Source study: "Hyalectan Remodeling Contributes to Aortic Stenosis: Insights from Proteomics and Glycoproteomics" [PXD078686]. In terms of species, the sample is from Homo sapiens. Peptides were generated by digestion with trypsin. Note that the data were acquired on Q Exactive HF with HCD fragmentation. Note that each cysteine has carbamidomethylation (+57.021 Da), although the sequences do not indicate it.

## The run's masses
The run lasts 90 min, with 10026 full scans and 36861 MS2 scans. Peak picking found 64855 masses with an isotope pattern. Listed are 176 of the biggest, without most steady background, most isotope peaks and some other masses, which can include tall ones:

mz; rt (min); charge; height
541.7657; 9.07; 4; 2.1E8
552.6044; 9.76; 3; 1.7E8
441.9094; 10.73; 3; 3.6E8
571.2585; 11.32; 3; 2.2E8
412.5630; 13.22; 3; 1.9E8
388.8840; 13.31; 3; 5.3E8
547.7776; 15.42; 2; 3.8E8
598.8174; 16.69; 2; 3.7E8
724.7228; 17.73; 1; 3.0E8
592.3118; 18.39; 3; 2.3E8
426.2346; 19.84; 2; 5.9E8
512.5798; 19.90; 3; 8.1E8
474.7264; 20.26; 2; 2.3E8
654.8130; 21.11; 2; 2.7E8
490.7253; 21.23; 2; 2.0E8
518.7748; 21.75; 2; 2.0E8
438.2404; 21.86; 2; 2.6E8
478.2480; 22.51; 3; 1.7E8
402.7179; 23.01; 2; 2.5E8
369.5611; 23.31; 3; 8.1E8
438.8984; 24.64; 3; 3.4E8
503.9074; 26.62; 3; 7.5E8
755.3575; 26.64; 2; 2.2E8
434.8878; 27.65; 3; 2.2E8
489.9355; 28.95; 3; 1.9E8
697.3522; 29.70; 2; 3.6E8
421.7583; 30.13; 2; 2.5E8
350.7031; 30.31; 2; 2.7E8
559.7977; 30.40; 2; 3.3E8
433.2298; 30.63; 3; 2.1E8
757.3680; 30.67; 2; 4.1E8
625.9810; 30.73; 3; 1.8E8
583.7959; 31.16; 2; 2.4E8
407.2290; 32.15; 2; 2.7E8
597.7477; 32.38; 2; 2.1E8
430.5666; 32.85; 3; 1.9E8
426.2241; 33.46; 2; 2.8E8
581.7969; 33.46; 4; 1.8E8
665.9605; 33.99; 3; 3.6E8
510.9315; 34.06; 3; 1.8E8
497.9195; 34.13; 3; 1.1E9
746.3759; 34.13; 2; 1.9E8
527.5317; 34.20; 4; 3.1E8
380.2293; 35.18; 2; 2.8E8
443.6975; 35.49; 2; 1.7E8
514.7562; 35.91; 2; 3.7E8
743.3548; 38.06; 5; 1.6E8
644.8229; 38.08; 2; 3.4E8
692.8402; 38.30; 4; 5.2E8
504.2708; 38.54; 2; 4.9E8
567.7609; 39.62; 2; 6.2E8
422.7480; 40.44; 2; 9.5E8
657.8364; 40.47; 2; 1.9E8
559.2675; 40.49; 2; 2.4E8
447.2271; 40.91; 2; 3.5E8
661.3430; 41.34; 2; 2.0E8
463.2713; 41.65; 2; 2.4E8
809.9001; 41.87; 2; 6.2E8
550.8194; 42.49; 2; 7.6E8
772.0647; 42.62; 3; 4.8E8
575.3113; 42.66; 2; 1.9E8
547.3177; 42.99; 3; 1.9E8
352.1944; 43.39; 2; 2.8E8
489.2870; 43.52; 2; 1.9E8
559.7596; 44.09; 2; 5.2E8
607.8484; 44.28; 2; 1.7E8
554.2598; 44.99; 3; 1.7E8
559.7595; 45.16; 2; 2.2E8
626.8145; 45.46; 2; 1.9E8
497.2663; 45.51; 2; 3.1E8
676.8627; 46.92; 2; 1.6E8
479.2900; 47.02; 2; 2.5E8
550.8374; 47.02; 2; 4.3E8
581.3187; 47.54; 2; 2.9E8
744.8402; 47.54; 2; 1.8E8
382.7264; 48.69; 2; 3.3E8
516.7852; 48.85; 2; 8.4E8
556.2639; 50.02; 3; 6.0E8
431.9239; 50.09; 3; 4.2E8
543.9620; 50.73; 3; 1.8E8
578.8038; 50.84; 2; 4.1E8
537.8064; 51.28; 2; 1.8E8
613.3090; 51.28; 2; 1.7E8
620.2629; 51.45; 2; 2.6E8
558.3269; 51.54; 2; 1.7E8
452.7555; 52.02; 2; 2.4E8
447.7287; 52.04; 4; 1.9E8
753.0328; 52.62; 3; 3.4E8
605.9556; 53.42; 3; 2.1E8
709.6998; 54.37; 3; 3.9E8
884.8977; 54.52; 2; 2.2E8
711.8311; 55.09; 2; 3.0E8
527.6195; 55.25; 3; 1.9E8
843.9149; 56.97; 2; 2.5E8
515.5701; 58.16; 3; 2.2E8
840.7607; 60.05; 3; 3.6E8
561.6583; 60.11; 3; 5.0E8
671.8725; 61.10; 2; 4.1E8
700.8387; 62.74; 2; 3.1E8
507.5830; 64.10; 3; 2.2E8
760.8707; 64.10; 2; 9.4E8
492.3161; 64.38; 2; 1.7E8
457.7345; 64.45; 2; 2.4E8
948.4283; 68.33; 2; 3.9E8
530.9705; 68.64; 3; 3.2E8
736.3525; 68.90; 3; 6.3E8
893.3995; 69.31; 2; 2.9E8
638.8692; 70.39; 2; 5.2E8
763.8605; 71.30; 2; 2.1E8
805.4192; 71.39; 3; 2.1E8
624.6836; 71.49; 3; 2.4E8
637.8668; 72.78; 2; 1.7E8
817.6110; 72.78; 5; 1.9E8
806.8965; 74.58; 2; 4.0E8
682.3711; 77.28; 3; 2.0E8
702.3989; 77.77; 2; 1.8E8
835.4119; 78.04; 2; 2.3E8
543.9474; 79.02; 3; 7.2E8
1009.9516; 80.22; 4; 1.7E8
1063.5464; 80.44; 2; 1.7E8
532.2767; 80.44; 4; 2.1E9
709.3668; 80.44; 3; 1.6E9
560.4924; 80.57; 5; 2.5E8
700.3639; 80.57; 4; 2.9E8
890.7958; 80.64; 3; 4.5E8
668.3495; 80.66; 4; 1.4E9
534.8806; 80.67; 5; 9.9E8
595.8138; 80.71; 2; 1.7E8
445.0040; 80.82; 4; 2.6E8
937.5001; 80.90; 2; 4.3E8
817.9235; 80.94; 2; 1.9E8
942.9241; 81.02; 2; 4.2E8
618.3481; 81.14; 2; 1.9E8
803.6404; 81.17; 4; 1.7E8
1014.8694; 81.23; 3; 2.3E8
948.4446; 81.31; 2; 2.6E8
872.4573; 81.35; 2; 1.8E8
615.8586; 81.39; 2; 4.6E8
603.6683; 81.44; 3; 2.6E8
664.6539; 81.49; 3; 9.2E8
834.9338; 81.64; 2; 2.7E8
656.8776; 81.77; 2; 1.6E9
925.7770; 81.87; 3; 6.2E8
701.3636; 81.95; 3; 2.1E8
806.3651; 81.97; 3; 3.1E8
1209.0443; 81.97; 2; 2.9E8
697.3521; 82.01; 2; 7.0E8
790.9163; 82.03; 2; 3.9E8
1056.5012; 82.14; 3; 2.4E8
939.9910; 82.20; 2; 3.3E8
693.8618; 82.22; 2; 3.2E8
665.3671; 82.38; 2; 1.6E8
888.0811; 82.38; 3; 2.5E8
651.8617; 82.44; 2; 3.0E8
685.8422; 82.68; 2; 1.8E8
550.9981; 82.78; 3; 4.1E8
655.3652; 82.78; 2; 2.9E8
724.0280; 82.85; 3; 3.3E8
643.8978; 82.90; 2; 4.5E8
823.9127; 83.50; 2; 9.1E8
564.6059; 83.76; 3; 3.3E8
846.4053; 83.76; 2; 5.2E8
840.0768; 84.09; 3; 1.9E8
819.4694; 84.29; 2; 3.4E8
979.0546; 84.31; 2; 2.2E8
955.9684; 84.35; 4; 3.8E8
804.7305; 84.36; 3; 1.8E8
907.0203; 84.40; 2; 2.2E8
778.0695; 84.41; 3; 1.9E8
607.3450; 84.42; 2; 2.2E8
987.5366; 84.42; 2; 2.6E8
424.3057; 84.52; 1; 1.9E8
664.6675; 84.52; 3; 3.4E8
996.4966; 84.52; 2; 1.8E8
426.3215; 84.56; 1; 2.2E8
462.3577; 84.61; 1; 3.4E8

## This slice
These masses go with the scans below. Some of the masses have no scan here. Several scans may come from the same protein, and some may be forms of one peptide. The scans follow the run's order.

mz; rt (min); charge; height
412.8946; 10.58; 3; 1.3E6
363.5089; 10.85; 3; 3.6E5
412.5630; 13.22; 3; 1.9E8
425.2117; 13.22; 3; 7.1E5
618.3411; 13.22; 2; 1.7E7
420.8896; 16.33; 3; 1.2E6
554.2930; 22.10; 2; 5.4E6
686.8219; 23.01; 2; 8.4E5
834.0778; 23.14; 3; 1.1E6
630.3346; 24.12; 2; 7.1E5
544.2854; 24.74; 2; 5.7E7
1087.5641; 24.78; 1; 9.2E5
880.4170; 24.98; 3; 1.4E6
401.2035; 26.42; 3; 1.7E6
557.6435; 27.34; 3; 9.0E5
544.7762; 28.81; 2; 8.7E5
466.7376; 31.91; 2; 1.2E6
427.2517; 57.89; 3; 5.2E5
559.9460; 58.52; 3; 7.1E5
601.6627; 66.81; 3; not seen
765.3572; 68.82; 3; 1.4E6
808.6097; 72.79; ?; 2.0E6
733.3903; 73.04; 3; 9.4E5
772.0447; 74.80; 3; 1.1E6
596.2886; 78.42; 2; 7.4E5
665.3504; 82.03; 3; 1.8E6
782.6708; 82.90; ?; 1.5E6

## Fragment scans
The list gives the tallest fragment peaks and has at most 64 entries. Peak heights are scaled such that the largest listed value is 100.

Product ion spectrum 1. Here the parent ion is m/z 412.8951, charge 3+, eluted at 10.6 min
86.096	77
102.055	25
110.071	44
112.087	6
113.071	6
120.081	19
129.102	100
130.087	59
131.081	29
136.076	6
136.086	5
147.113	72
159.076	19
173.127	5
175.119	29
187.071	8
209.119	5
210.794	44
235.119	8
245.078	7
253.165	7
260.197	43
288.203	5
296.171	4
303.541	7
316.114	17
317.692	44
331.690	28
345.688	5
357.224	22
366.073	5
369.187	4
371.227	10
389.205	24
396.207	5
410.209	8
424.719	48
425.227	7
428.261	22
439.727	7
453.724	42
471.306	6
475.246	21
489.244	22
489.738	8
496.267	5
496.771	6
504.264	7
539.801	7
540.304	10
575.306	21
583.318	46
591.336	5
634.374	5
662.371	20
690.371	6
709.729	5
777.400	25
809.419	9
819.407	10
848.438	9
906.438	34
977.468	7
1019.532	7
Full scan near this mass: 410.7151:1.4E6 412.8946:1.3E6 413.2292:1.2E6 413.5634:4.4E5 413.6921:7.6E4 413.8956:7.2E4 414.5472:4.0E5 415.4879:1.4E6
ID: ASLRPHADELK (confidence 99%)
Source protein: Apolipoprotein A-IV (APOA4, P06727)
Peak assignments:
147.113,y1
260.197,y2
504.264,y4
575.306,y5
809.419,y7
539.801,y9^2
583.318,y10^2
159.076,b2
428.261,b4
662.371,b6
331.690,b6^2
848.438,b8
424.719,b8^2
977.468,b9
489.244,b9^2
129.102,y1-H2O
130.087,y1-NH3
371.227,y3-H2O
396.207,y7-H2O^2
131.081,a2
634.374,a6
187.071,int. AD
235.119,int. PH
245.078,int. DE
316.114,int. ADE
357.224,int. SLR
86.096,immonium L/I
102.055,immonium E
110.071,immonium H
112.087,immonium R-NH3

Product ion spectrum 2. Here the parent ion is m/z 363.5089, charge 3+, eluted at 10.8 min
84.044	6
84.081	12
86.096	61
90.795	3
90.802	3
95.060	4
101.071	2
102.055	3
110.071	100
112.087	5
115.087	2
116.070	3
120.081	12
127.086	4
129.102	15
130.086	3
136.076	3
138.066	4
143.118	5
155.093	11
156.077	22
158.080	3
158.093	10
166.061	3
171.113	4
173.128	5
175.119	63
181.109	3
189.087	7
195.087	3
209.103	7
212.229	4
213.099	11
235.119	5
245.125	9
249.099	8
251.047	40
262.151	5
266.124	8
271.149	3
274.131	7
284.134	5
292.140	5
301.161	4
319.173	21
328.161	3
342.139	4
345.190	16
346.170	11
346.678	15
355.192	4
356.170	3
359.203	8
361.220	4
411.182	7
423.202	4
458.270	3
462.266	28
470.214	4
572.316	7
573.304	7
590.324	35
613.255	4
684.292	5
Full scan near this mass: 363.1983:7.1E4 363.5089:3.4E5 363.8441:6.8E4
ID: LGPHAGDVEGH (confidence 95%)
Source protein: Apolipoprotein A-IV (APOA4, P06727)
Peak assignments:
156.077,y1
213.099,y2
342.139,y3
613.255,y6
684.292,y7
411.182,y8^2
171.113,b2
138.066,y1-H2O
195.087,y2-H2O
423.202,y4-H2O
143.118,a2
266.124,int. HAG
292.140,int. GPH
84.044,immonium E-H2O
86.096,immonium L/I
102.055,immonium E
110.071,immonium H

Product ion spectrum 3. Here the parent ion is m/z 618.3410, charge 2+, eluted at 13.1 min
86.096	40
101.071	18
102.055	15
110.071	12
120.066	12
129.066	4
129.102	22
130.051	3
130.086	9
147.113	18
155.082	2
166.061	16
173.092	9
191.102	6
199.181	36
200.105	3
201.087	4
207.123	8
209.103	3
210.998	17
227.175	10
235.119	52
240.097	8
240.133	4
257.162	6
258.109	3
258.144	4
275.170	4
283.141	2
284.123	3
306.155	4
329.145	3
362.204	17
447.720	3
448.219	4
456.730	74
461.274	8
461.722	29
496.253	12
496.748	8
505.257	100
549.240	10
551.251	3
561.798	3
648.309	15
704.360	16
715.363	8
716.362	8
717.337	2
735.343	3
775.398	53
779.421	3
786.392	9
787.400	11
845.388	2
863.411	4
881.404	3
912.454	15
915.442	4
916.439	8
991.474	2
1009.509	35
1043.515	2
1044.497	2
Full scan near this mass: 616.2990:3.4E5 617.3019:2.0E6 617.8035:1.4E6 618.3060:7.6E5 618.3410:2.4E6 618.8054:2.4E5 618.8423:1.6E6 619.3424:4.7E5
ID: LLPHANEVSQK (confidence 99%)
Source protein: Apolipoprotein A-IV (APOA4, P06727)
Peak assignments:
147.113,y1
275.170,y2
362.204,y3
461.274,y4
704.360,y6
912.454,y8
456.730,y8^2
1009.509,y9
505.257,y9^2
561.798,y10^2
227.175,b2
129.102,y1-H2O
130.086,y1-NH3
257.162,y2-H2O
258.144,y2-NH3
447.720,y8-H2O^2
448.219,y8-NH3^2
496.253,y9-H2O^2
496.748,y9-NH3^2
199.181,a2
207.123,int. PH-CO
209.103,int. HA
235.119,int. PH
306.155,int. PHA
549.240,int. PHANE
648.309,int. PHANEV
86.096,immonium L/I
101.071,immonium Q
102.055,immonium E
110.071,immonium H

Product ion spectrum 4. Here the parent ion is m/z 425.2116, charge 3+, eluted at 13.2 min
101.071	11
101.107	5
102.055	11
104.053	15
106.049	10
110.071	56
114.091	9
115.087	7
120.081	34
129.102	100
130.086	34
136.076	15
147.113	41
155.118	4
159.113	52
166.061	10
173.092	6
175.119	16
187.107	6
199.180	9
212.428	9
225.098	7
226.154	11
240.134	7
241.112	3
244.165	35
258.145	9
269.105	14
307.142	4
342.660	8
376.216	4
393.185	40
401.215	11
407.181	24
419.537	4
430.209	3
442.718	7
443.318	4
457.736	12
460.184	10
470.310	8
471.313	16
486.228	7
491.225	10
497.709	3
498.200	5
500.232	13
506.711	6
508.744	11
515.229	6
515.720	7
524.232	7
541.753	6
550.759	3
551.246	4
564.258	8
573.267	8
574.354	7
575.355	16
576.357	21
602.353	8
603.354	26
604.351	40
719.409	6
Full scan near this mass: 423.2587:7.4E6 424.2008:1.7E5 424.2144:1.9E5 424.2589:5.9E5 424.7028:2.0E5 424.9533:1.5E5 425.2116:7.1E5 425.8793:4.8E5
ID: unidentified

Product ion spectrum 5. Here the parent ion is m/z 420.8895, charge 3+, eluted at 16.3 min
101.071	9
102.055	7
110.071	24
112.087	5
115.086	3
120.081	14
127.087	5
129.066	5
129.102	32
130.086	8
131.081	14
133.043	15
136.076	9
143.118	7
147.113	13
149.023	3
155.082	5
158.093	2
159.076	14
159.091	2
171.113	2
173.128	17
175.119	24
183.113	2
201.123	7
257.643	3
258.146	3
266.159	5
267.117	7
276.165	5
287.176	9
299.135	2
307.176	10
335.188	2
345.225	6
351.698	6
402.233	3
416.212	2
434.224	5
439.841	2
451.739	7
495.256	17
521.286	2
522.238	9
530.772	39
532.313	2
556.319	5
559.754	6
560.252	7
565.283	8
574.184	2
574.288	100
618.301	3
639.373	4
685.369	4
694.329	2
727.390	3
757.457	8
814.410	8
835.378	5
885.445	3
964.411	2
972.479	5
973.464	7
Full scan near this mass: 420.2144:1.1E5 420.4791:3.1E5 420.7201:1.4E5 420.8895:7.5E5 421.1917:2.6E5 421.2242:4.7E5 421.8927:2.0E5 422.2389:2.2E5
ID: ISASAEELRQ(deam)R (confidence 98%)
Source protein: Apolipoprotein A-IV (APOA4, P06727)
Peak assignments:
175.119,y1
287.176,y4^2
351.698,y5^2
451.739,y7^2
495.256,y8^2
530.772,y9^2
574.288,y10^2
201.123,b2
158.093,y1-NH3
556.319,y4-NH3
685.369,y5-NH3
814.410,y6-NH3
885.445,y7-NH3
972.479,y8-NH3
565.283,y10-H2O^2
183.113,b2-H2O
173.128,a2
131.081,int. SA-CO
159.076,int. SA
102.055,immonium E
112.087,immonium R-NH3

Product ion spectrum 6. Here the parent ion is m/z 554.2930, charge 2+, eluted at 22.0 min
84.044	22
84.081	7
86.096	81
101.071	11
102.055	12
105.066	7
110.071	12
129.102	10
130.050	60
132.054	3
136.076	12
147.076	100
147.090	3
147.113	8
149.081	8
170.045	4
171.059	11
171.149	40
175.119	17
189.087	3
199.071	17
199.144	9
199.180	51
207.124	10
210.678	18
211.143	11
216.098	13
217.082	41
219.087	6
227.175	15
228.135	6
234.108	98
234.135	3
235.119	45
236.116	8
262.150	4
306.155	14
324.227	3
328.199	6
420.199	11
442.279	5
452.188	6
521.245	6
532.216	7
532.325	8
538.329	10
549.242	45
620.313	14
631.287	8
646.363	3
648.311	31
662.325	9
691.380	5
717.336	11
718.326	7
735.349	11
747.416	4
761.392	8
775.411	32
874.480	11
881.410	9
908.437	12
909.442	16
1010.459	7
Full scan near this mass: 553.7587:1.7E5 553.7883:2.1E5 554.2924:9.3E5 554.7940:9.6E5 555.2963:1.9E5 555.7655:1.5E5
Against scan 3, this peptide measures about 128.10 Da lighter. The peaks in common include scan 3's b2. Moved by the same mass: scan 3's y2 to 147.076 (y1 here), y3 to 234.108 (y2 here), y9 to 881.410 (y8 here).
ID: LLPHANEVSQ (confidence 99%)
Source protein: Apolipoprotein A-IV (APOA4, P06727)
Peak assignments:
147.076,y1
234.108,y2
881.410,y8
227.175,b2
324.227,b3
532.325,b5
646.363,b6
775.411,b7
874.480,b8
130.050,y1-NH3
216.098,y2-H2O
217.082,y2-NH3
199.180,a2
747.416,a7
207.124,int. PH-CO
211.143,int. LP
235.119,int. PH
306.155,int. PHA
420.199,int. PHAN
452.188,int. HANE
549.242,int. PHANE
648.311,int. PHANEV
84.044,immonium E-H2O
86.096,immonium L/I
101.071,immonium Q
102.055,immonium E
110.071,immonium H

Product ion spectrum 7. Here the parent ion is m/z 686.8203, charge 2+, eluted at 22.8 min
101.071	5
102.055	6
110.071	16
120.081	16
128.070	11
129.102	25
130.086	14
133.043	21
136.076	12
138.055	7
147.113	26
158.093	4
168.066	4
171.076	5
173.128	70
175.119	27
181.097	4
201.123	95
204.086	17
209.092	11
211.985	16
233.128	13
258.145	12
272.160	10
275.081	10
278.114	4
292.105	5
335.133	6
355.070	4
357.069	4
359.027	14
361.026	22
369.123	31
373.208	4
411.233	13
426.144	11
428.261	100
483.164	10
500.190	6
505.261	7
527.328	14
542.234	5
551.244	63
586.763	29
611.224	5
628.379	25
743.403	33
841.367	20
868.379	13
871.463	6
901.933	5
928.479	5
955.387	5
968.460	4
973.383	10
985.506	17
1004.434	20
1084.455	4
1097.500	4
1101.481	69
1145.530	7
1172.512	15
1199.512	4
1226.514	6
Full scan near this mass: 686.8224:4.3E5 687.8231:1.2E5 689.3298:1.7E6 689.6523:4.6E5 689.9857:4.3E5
ID: SLAPYAQDTQEK + a sodium ion in place of a proton (+21.982 Da) (site open) (confidence 90%)
Source protein: Apolipoprotein A-IV (APOA4, P06727)
Peak assignments:
147.113,y1
505.261,y4
841.367,y7
1004.434,y8
1101.481,y9
551.244,y9^2
1172.512,y10
586.763,y10^2
201.123,b2
272.160,b3
868.379,b8
129.102,y1-H2O
130.086,y1-NH3
258.145,y2-H2O
1084.455,y9-NH3
542.234,y9-H2O^2
173.128,a2
101.071,immonium Q
102.055,immonium E
136.076,immonium Y

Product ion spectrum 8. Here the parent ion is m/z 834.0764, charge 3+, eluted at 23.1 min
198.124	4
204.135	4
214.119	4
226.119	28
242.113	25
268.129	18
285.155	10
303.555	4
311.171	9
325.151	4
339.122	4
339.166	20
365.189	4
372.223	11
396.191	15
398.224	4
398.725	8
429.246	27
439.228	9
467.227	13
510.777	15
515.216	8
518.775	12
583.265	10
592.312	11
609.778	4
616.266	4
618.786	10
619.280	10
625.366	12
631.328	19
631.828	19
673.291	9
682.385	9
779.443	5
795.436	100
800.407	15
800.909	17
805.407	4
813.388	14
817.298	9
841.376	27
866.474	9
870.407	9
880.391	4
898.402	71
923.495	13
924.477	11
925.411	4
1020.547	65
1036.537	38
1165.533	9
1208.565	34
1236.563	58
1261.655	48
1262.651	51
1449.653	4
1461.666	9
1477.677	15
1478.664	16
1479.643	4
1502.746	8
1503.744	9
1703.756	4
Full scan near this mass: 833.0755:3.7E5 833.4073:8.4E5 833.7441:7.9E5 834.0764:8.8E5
ID: no peptide assigned

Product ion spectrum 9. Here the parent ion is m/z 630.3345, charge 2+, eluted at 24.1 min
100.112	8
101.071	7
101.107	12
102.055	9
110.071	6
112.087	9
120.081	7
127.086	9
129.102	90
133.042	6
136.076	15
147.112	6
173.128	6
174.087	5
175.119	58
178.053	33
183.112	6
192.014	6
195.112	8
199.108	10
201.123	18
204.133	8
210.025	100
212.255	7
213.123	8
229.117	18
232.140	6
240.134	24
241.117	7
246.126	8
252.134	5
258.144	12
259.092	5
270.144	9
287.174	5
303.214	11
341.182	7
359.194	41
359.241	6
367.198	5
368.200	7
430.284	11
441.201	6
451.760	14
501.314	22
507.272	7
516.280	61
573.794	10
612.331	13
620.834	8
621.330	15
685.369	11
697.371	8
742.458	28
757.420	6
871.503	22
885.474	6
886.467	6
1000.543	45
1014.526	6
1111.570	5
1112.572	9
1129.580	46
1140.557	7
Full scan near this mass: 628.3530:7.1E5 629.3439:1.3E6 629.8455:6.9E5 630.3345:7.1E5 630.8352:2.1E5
ID: IDQ(deam)TVEELRR (confidence 75%) or something unlisted (confidence 25%)
Source protein: Apolipoprotein A-IV (APOA4, P06727), if the peptide is right
Peak assignments:
175.119,y1
451.760,y7^2
516.280,y8^2
573.794,y9^2
229.117,b2
685.369,y5-NH3
885.474,y7-NH3
1014.526,y8-NH3
507.272,y8-H2O^2
441.201,b4-H2O
201.123,a2
621.330,prec-H2O^2
102.055,immonium E
112.087,immonium R-NH3

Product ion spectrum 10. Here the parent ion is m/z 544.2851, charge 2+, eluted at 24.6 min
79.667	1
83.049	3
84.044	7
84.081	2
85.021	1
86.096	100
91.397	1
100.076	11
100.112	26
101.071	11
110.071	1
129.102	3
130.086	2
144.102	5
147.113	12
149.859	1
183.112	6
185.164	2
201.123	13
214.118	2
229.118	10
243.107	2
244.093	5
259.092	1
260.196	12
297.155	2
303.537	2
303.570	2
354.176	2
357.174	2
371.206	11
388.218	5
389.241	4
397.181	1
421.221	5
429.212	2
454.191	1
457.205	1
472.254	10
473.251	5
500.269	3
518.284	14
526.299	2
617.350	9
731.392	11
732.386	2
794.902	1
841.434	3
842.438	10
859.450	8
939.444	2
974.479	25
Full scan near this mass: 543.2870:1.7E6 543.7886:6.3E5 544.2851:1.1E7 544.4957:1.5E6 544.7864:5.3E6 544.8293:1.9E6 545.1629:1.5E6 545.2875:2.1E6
ID: IDQNVEELK (confidence 99%)
Source protein: Apolipoprotein A-IV (APOA4, P06727)
Peak assignments:
147.113,y1
260.196,y2
389.241,y3
518.284,y4
617.350,y5
731.392,y6
859.450,y7
974.479,y8
229.118,b2
357.174,b3
129.102,y1-H2O
130.086,y1-NH3
500.269,y4-H2O
841.434,y7-H2O
421.221,y7-H2O^2
454.191,b4-NH3
201.123,a2
214.118,int. NV
243.107,int. QN
244.093,int. DQ
259.092,int. EE
457.205,int. DQNV
84.044,immonium E-H2O
84.081,immonium K-NH3
86.096,immonium L/I
101.071,immonium Q

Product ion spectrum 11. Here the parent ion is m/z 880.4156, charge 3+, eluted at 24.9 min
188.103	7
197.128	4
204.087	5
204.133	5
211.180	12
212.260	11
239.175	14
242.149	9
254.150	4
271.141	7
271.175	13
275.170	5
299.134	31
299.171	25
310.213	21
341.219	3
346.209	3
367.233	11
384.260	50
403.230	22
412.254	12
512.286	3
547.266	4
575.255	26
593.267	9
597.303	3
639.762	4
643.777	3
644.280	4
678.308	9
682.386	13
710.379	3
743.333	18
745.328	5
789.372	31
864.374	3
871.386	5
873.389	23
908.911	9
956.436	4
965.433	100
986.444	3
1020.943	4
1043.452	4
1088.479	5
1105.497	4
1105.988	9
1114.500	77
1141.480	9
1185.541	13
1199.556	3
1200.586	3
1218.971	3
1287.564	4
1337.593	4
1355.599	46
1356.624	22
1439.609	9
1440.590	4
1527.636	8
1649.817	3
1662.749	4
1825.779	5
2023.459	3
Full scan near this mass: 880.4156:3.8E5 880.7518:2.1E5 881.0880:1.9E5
ID: GLAGLP(ox)GQP(ox)GPP(ox)GHP(ox)GPP(ox)GEP(ox)GTDGAAGK (confidence 70%) or something unlisted (confidence 30%)
Source protein: Collagen alpha-1(XVI) chain (COL16A1, Q07092), if the peptide is right
Peak assignments:
204.133,y2
275.170,y3
346.209,y4
403.230,y5
789.372,y9
1088.479,y12
1185.541,y13
593.267,y13^2
1355.599,y15
678.308,y15^2
1662.749,y18
908.911,y20^2
965.433,y21^2
1114.500,y24^2
1199.556,y26^2
242.149,b3
299.171,b4
412.254,b5
710.379,b8
1337.593,y15-H2O
871.386,y19-H2O^2
956.436,y21-H2O^2
1020.943,y22-NH3^2
1105.497,y24-H2O^2
1105.988,y24-NH3^2
271.175,a4
384.260,a5
682.386,a8
299.134,int. P(ox)GQ
575.255,int. P(ox)GPP(ox)GH

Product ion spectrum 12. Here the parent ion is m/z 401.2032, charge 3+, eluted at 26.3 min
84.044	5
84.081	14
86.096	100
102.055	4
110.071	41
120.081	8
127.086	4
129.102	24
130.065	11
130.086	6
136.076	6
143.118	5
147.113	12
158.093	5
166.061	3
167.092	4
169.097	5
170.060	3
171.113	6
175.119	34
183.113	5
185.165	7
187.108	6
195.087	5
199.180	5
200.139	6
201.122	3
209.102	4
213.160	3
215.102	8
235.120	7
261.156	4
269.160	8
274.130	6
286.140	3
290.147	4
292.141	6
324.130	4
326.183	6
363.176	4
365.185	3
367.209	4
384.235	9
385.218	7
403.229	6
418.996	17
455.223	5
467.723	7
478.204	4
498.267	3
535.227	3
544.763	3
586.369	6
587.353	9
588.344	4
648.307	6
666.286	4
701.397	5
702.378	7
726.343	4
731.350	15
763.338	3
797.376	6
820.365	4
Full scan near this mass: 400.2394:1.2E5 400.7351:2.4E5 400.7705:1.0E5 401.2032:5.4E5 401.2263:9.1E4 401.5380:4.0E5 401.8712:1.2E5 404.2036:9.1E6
Against scan 2, the neutral mass is about 113.08 Da heavier. Shared peaks include that scan's b2. Moved by the same mass: scan 2's y1 to 269.160 (y2 here), y2 to 326.183 (y3 here), y3 to 455.223 (y4 here), y6 to 726.343 (y7 here), y7 to 797.376 (y8 here).
ID: LGPHAGDVEGHL (confidence 98%)
Source protein: Apolipoprotein A-IV (APOA4, P06727)
Peak assignments:
269.160,y2
326.183,y3
455.223,y4
726.343,y7
797.376,y8
467.723,y9^2
544.763,y11^2
171.113,b2
648.307,b7
365.185,b8-H2O^2
143.118,a2
286.140,int. VEG
292.141,int. GPH
324.130,int. EGH
363.176,int. GPHA
478.204,int. PHAGD
84.044,immonium E-H2O
86.096,immonium L/I
102.055,immonium E
110.071,immonium H

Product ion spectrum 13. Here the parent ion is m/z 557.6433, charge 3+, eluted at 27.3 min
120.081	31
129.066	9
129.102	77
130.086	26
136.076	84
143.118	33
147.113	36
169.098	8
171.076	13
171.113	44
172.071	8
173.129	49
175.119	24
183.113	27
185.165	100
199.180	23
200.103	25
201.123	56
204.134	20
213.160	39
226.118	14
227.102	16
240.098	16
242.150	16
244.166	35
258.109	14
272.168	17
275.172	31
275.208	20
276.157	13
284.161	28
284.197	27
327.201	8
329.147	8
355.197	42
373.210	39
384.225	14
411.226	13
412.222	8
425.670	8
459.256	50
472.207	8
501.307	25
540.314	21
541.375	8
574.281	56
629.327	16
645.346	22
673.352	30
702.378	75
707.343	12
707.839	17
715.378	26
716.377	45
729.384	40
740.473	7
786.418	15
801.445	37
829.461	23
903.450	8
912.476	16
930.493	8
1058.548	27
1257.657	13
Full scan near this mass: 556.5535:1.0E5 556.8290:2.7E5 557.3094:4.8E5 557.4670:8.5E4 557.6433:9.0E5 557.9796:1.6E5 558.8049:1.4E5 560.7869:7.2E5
ID: VTVGKDDIQKMN(deam)PPK (confidence 30%) or VTVGKDDIQKMNPPK with an M+1 precursor (confidence 10%) or something unlisted (confidence 60%)
Either deamidation, or the instrument picked a heavier isotope.
Source protein: Myosin-11 (MYH11, P35749), if the peptide is right
Peak assignments (top candidate):
147.113,y1
244.166,y2
171.113,y3^2
715.378,y6
201.123,b2
129.102,y1-H2O
130.086,y1-NH3
183.113,b2-H2O
173.129,a2

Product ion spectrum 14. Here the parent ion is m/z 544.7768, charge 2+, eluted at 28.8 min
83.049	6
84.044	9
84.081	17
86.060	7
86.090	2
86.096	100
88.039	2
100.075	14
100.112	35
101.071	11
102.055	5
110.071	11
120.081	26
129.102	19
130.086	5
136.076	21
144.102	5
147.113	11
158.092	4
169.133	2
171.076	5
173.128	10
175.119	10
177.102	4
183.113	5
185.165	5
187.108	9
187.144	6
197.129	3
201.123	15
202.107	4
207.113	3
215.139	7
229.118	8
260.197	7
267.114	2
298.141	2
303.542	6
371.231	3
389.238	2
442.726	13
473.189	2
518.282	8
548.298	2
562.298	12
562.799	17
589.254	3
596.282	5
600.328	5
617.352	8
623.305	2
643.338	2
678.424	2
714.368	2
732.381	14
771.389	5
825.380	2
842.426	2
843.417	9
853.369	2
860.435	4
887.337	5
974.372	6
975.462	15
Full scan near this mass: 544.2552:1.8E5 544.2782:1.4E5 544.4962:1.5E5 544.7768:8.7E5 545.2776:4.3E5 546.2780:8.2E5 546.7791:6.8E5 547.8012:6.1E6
Relative to scan 10, this peptide measures about 0.98 Da heavier. Recurring here: that scan's b2, y1, y2, y3, y4 and y5. Moved by the same mass: scan 10's y6 to 732.381, y7 to 860.435, y8 to 975.462.
ID: IDQN(deam)VEELK (confidence 98%)
Source protein: Apolipoprotein A-IV (APOA4, P06727)
Peak assignments:
147.113,y1
260.197,y2
389.238,y3
518.282,y4
617.352,y5
732.381,y6
860.435,y7
975.462,y8
229.118,b2
129.102,y1-H2O
130.086,y1-NH3
371.231,y3-H2O
600.328,y5-NH3
714.368,y6-H2O
842.426,y7-H2O
201.123,a2
473.189,int. N(deam)VEE
84.044,immonium E-H2O
84.081,immonium K-NH3
86.096,immonium L/I
88.039,immonium D
101.071,immonium Q
102.055,immonium E

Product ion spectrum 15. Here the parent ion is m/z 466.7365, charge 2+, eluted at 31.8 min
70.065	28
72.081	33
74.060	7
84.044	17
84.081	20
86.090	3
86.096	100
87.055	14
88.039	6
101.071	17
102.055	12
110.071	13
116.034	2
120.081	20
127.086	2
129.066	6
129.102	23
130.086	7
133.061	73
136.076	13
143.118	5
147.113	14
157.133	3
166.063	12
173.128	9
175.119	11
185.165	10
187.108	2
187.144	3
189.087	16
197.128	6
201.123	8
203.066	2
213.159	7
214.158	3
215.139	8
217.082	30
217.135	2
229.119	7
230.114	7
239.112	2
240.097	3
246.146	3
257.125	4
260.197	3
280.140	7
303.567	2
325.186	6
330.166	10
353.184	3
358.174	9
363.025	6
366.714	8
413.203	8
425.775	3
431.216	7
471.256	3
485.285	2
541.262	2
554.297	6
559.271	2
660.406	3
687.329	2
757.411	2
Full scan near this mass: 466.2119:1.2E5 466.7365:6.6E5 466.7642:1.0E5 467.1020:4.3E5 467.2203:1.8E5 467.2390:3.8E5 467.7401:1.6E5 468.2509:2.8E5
ID: SELTQQLN (confidence 99%)
Source protein: Apolipoprotein A-IV (APOA4, P06727)
Peak assignments:
133.061,y1
246.146,y2
217.082,b2
330.166,b3
431.216,b4
559.271,b5
687.329,b6
116.034,y1-NH3
229.119,y2-NH3
413.203,b4-H2O
541.262,b5-H2O
189.087,a2
358.174,int. TQQ
471.256,int. LTQQ
74.060,immonium T
84.044,immonium E-H2O
86.096,immonium L/I
87.055,immonium N
101.071,immonium Q
102.055,immonium E

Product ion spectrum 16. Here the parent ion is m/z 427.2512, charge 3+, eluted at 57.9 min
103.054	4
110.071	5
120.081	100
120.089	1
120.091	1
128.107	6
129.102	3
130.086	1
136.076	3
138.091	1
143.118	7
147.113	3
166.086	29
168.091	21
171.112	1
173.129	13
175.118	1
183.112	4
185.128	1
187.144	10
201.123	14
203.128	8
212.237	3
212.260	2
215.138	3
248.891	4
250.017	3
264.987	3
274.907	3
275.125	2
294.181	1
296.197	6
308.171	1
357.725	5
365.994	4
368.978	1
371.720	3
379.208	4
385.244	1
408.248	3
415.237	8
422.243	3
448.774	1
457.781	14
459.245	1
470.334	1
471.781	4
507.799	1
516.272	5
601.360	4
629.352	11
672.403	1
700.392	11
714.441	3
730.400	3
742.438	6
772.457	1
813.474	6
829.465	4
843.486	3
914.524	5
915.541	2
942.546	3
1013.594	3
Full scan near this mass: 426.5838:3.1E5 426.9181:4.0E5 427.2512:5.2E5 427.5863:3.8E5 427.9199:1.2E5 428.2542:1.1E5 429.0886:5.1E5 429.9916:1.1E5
ID: none found

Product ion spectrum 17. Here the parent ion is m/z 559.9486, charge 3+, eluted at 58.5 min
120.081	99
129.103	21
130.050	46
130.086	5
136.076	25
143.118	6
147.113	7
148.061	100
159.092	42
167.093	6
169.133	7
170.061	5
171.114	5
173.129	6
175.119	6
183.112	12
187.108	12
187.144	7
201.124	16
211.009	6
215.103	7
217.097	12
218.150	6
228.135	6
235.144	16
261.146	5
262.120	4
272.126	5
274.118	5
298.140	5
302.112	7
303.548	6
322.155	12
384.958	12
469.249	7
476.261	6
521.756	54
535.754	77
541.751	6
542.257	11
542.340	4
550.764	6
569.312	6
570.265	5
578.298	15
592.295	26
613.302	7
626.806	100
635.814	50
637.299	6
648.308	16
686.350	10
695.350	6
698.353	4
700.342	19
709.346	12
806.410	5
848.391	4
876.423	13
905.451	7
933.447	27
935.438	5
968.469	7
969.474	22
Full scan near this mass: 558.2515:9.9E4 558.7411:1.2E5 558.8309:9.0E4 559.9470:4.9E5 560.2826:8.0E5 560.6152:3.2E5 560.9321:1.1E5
ID: LGPHAGDVEGHLSFLE (confidence 99%)
Source protein: Apolipoprotein A-IV (APOA4, P06727)
Peak assignments:
148.061,y1
261.146,y2
637.299,y12^2
171.114,b2
476.261,b5
648.308,b7
876.423,b9
933.447,b10
535.754,b11^2
592.295,b12^2
635.814,b13^2
709.346,b14^2
130.050,y1-H2O
626.806,b13-H2O^2
700.342,b14-H2O^2
143.118,a2
905.451,a10
173.129,int. LS-CO
183.112,int. LS-H2O
187.108,int. DV-CO
201.124,int. LS
215.103,int. DV
272.126,int. GDV
120.081,immonium F

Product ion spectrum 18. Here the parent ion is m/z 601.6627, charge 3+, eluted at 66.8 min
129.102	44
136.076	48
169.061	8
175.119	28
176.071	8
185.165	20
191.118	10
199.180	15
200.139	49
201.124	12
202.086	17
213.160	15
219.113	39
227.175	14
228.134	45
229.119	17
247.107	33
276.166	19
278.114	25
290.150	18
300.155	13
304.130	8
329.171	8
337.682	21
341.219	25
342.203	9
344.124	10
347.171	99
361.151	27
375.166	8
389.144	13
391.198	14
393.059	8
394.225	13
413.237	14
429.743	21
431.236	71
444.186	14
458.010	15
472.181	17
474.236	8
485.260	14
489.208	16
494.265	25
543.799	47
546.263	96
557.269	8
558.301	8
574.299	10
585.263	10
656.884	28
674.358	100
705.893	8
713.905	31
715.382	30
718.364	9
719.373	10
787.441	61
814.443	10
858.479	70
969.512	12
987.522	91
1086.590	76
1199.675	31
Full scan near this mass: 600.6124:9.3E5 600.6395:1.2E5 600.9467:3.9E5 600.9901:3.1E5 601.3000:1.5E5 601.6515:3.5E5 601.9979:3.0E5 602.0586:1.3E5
ID: TQMELLQAGLSRTPTR with an M+1 precursor (confidence 65%) or something unlisted (confidence 35%)
Source protein: Chromodomain-helicase-DNA-binding protein 7 (CHD7, Q9P2D1), if the peptide is right
Peak assignments:
175.119,y1
276.166,y2
1086.590,y10
543.799,y10^2
1199.675,y11
656.884,y12^2
361.151,b3
715.382,b13^2
229.119,y4-NH3^2
344.124,b3-NH3
472.181,b4-H2O
585.263,b5-H2O

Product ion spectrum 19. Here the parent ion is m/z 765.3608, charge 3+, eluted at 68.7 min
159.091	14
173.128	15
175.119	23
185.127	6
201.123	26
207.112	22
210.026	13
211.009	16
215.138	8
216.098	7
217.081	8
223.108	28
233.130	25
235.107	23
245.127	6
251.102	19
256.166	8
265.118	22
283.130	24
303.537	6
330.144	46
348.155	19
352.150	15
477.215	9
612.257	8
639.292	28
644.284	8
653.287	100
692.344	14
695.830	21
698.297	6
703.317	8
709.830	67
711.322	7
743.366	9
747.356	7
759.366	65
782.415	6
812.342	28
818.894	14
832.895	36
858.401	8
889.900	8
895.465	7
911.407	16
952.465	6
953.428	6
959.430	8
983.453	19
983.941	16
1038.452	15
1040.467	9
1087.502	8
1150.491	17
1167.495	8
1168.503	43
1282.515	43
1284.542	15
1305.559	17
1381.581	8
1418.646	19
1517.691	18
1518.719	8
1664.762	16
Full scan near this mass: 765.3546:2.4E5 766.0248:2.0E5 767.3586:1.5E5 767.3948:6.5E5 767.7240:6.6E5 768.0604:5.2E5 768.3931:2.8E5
ID: AYISMHSYSQHIVFPYSYT (confidence 99%)
Source protein: Carboxypeptidase B2 (CPB2, Q96IY4)
Peak assignments:
283.130,y2
235.107,b2
703.317,b6
953.428,b8
477.215,b8^2
1040.467,b9
1168.503,b10
1305.559,b11
653.287,b11^2
1418.646,b12
709.830,b12^2
1517.691,b13
759.366,b13^2
1664.762,b14
832.895,b14^2
265.118,y2-H2O
352.150,y3-H2O
612.257,y5-H2O
858.401,y7-H2O
1150.491,b10-H2O
644.284,b11-H2O^2
207.112,a2
173.128,int. IS-CO
201.123,int. IS
216.098,int. SQ
223.108,int. SY-CO
245.127,int. FP
251.102,int. SY
330.144,int. PYS-H2O
348.155,int. PYS

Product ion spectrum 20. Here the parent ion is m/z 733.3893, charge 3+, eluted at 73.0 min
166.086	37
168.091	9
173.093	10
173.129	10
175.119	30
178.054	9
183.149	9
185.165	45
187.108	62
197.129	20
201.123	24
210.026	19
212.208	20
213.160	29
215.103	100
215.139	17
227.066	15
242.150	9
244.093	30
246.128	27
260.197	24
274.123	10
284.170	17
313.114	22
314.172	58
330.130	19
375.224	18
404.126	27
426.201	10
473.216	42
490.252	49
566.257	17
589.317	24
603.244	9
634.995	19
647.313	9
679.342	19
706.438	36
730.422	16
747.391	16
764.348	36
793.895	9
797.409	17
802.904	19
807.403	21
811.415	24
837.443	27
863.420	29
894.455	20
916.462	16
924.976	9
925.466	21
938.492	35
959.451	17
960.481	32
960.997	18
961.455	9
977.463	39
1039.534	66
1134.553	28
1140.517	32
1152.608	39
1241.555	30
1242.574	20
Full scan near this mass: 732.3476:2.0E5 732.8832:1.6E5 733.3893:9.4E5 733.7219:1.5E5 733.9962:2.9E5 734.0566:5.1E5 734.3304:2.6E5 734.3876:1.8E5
ID: EAVEHLQKSELTQQLNALF (confidence 90%)
Source protein: Apolipoprotein A-IV (APOA4, P06727)
Peak assignments:
166.086,y1
566.257,b5
679.342,b6
807.403,b7
747.391,b13^2
811.415,b14^2
924.976,b16^2
1134.553,b10-NH3
802.904,b14-NH3^2
916.462,b16-NH3^2
173.093,a2

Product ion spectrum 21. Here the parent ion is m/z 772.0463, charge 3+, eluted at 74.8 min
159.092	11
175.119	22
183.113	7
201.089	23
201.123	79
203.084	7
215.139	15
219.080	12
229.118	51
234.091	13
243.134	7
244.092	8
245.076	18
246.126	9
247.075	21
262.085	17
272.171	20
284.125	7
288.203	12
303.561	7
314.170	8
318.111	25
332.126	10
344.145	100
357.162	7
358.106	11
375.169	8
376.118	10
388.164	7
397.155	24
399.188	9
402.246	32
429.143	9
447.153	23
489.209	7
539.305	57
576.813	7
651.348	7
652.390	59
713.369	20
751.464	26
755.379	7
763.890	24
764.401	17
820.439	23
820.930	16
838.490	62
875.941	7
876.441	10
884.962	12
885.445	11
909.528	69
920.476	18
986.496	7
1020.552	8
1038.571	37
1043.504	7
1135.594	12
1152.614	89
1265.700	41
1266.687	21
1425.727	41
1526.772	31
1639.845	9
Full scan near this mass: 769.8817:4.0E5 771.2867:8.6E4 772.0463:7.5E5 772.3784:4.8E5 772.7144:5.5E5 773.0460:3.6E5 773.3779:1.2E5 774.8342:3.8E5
ID: VEDMAELTCLNEASVLHNLR (confidence 99%)
Source protein: Myosin-11 (MYH11, P35749)
Peak assignments:
175.119,y1
288.203,y2
402.246,y3
539.305,y4
652.390,y5
751.464,y6
838.490,y7
909.528,y8
1038.571,y9
1152.614,y10
576.813,y10^2
1265.700,y11
1425.727,y12
713.369,y12^2
1526.772,y13
763.890,y13^2
1639.845,y14
820.439,y14^2
884.962,y15^2
920.476,y16^2
1043.504,y18^2
229.118,b2
344.145,b3
1020.552,y9-H2O
1135.594,y10-NH3
755.379,y13-NH3^2
875.941,y15-H2O^2
876.441,y15-NH3^2
201.123,a2
201.089,int. AE
203.084,int. MA
215.139,int. LT
219.080,int. DM-CO
234.091,int. TC-CO
243.134,int. EL
244.092,int. NE
245.076,int. ED
247.075,int. DM
262.085,int. TC
314.170,int. AEL
318.111,int. DMA
332.126,int. MAE
357.162,int. LTC-H2O
358.106,int. EDM-H2O
375.169,int. LTC
376.118,int. EDM
388.164,int. CLN
447.153,int. EDMA

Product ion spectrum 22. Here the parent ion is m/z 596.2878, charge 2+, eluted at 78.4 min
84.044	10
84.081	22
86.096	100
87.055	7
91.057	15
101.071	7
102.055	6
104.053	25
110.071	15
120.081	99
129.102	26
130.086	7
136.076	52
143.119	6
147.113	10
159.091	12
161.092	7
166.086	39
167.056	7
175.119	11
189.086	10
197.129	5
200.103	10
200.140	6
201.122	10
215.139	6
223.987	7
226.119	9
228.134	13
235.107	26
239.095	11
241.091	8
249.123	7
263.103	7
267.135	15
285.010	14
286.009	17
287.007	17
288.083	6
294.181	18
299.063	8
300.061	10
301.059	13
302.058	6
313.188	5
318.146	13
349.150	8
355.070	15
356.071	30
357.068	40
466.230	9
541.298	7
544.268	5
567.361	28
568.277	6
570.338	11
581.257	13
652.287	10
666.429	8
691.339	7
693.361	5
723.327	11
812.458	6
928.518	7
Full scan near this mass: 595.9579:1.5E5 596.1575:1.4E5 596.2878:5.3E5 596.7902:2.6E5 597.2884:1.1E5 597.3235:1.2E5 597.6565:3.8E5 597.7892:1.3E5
ID: DKVNSFFSTF (confidence 75%) or something unlisted (confidence 25%)
Source protein: Apolipoprotein A-IV (APOA4, P06727), if the peptide is right
Peak assignments:
166.086,y1
267.135,y2
544.268,b5
691.339,b6
249.123,y2-H2O
226.119,b2-H2O
84.081,immonium K-NH3
87.055,immonium N
120.081,immonium F

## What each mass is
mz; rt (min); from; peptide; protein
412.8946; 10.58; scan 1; ASLRPHADELK; APOA4
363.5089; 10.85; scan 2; LGPHAGDVEGH; APOA4
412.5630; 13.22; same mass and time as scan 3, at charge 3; LLPHANEVSQK; APOA4
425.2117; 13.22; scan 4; unassigned; -
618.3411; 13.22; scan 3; LLPHANEVSQK; APOA4
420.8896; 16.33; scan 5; ISASAEELRQ(deam)R; APOA4
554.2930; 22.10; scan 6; LLPHANEVSQ; APOA4
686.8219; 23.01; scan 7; SLAPYAQDTQEK, carrying a sodium ion in place of a proton (+21.982 Da) at an undetermined site; APOA4
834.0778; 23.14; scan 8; unassigned; -
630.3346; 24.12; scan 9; IDQ(deam)TVEELRR (uncertain); APOA4, if the peptide is right
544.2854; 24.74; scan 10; IDQNVEELK; APOA4
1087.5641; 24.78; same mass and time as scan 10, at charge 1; IDQNVEELK; APOA4
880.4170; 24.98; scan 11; GLAGLP(ox)GQP(ox)GPP(ox)GHP(ox)GPP(ox)GEP(ox)GTDGAAGK (uncertain); COL16A1, if the peptide is right
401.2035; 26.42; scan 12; LGPHAGDVEGHL; APOA4
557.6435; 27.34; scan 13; VTVGKDDIQKMN(deam)PPK (only a guess); MYH11, if the peptide is right
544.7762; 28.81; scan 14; IDQN(deam)VEELK; APOA4
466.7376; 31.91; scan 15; SELTQQLN; APOA4
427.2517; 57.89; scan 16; unassigned; -
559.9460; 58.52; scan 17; LGPHAGDVEGHLSFLE; APOA4
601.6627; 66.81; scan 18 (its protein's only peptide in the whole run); TQMELLQAGLSRTPTR with an M+1 precursor (uncertain); CHD7, if the peptide is right (rests on one peptide)
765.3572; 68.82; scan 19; AYISMHSYSQHIVFPYSYT; CPB2
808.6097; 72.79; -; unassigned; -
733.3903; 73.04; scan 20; EAVEHLQKSELTQQLNALF; APOA4
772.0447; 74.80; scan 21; VEDMAELTCLNEASVLHNLR; MYH11
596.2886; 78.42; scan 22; DKVNSFFSTF (uncertain); APOA4, if the peptide is right
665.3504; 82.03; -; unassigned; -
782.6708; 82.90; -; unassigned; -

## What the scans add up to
- Scans 1, 2, 3, 5, 6, 7, 10, 12, 14, 15, 17 and 20: 11 peptides of Apolipoprotein A-IV (APOA4, P06727). These scans cover residues 44-62, 113-123, 177-187, 190-198, 222-233, 256-266 and 329-344 of its 396 residues. Scans 9 and 22 may belong here too.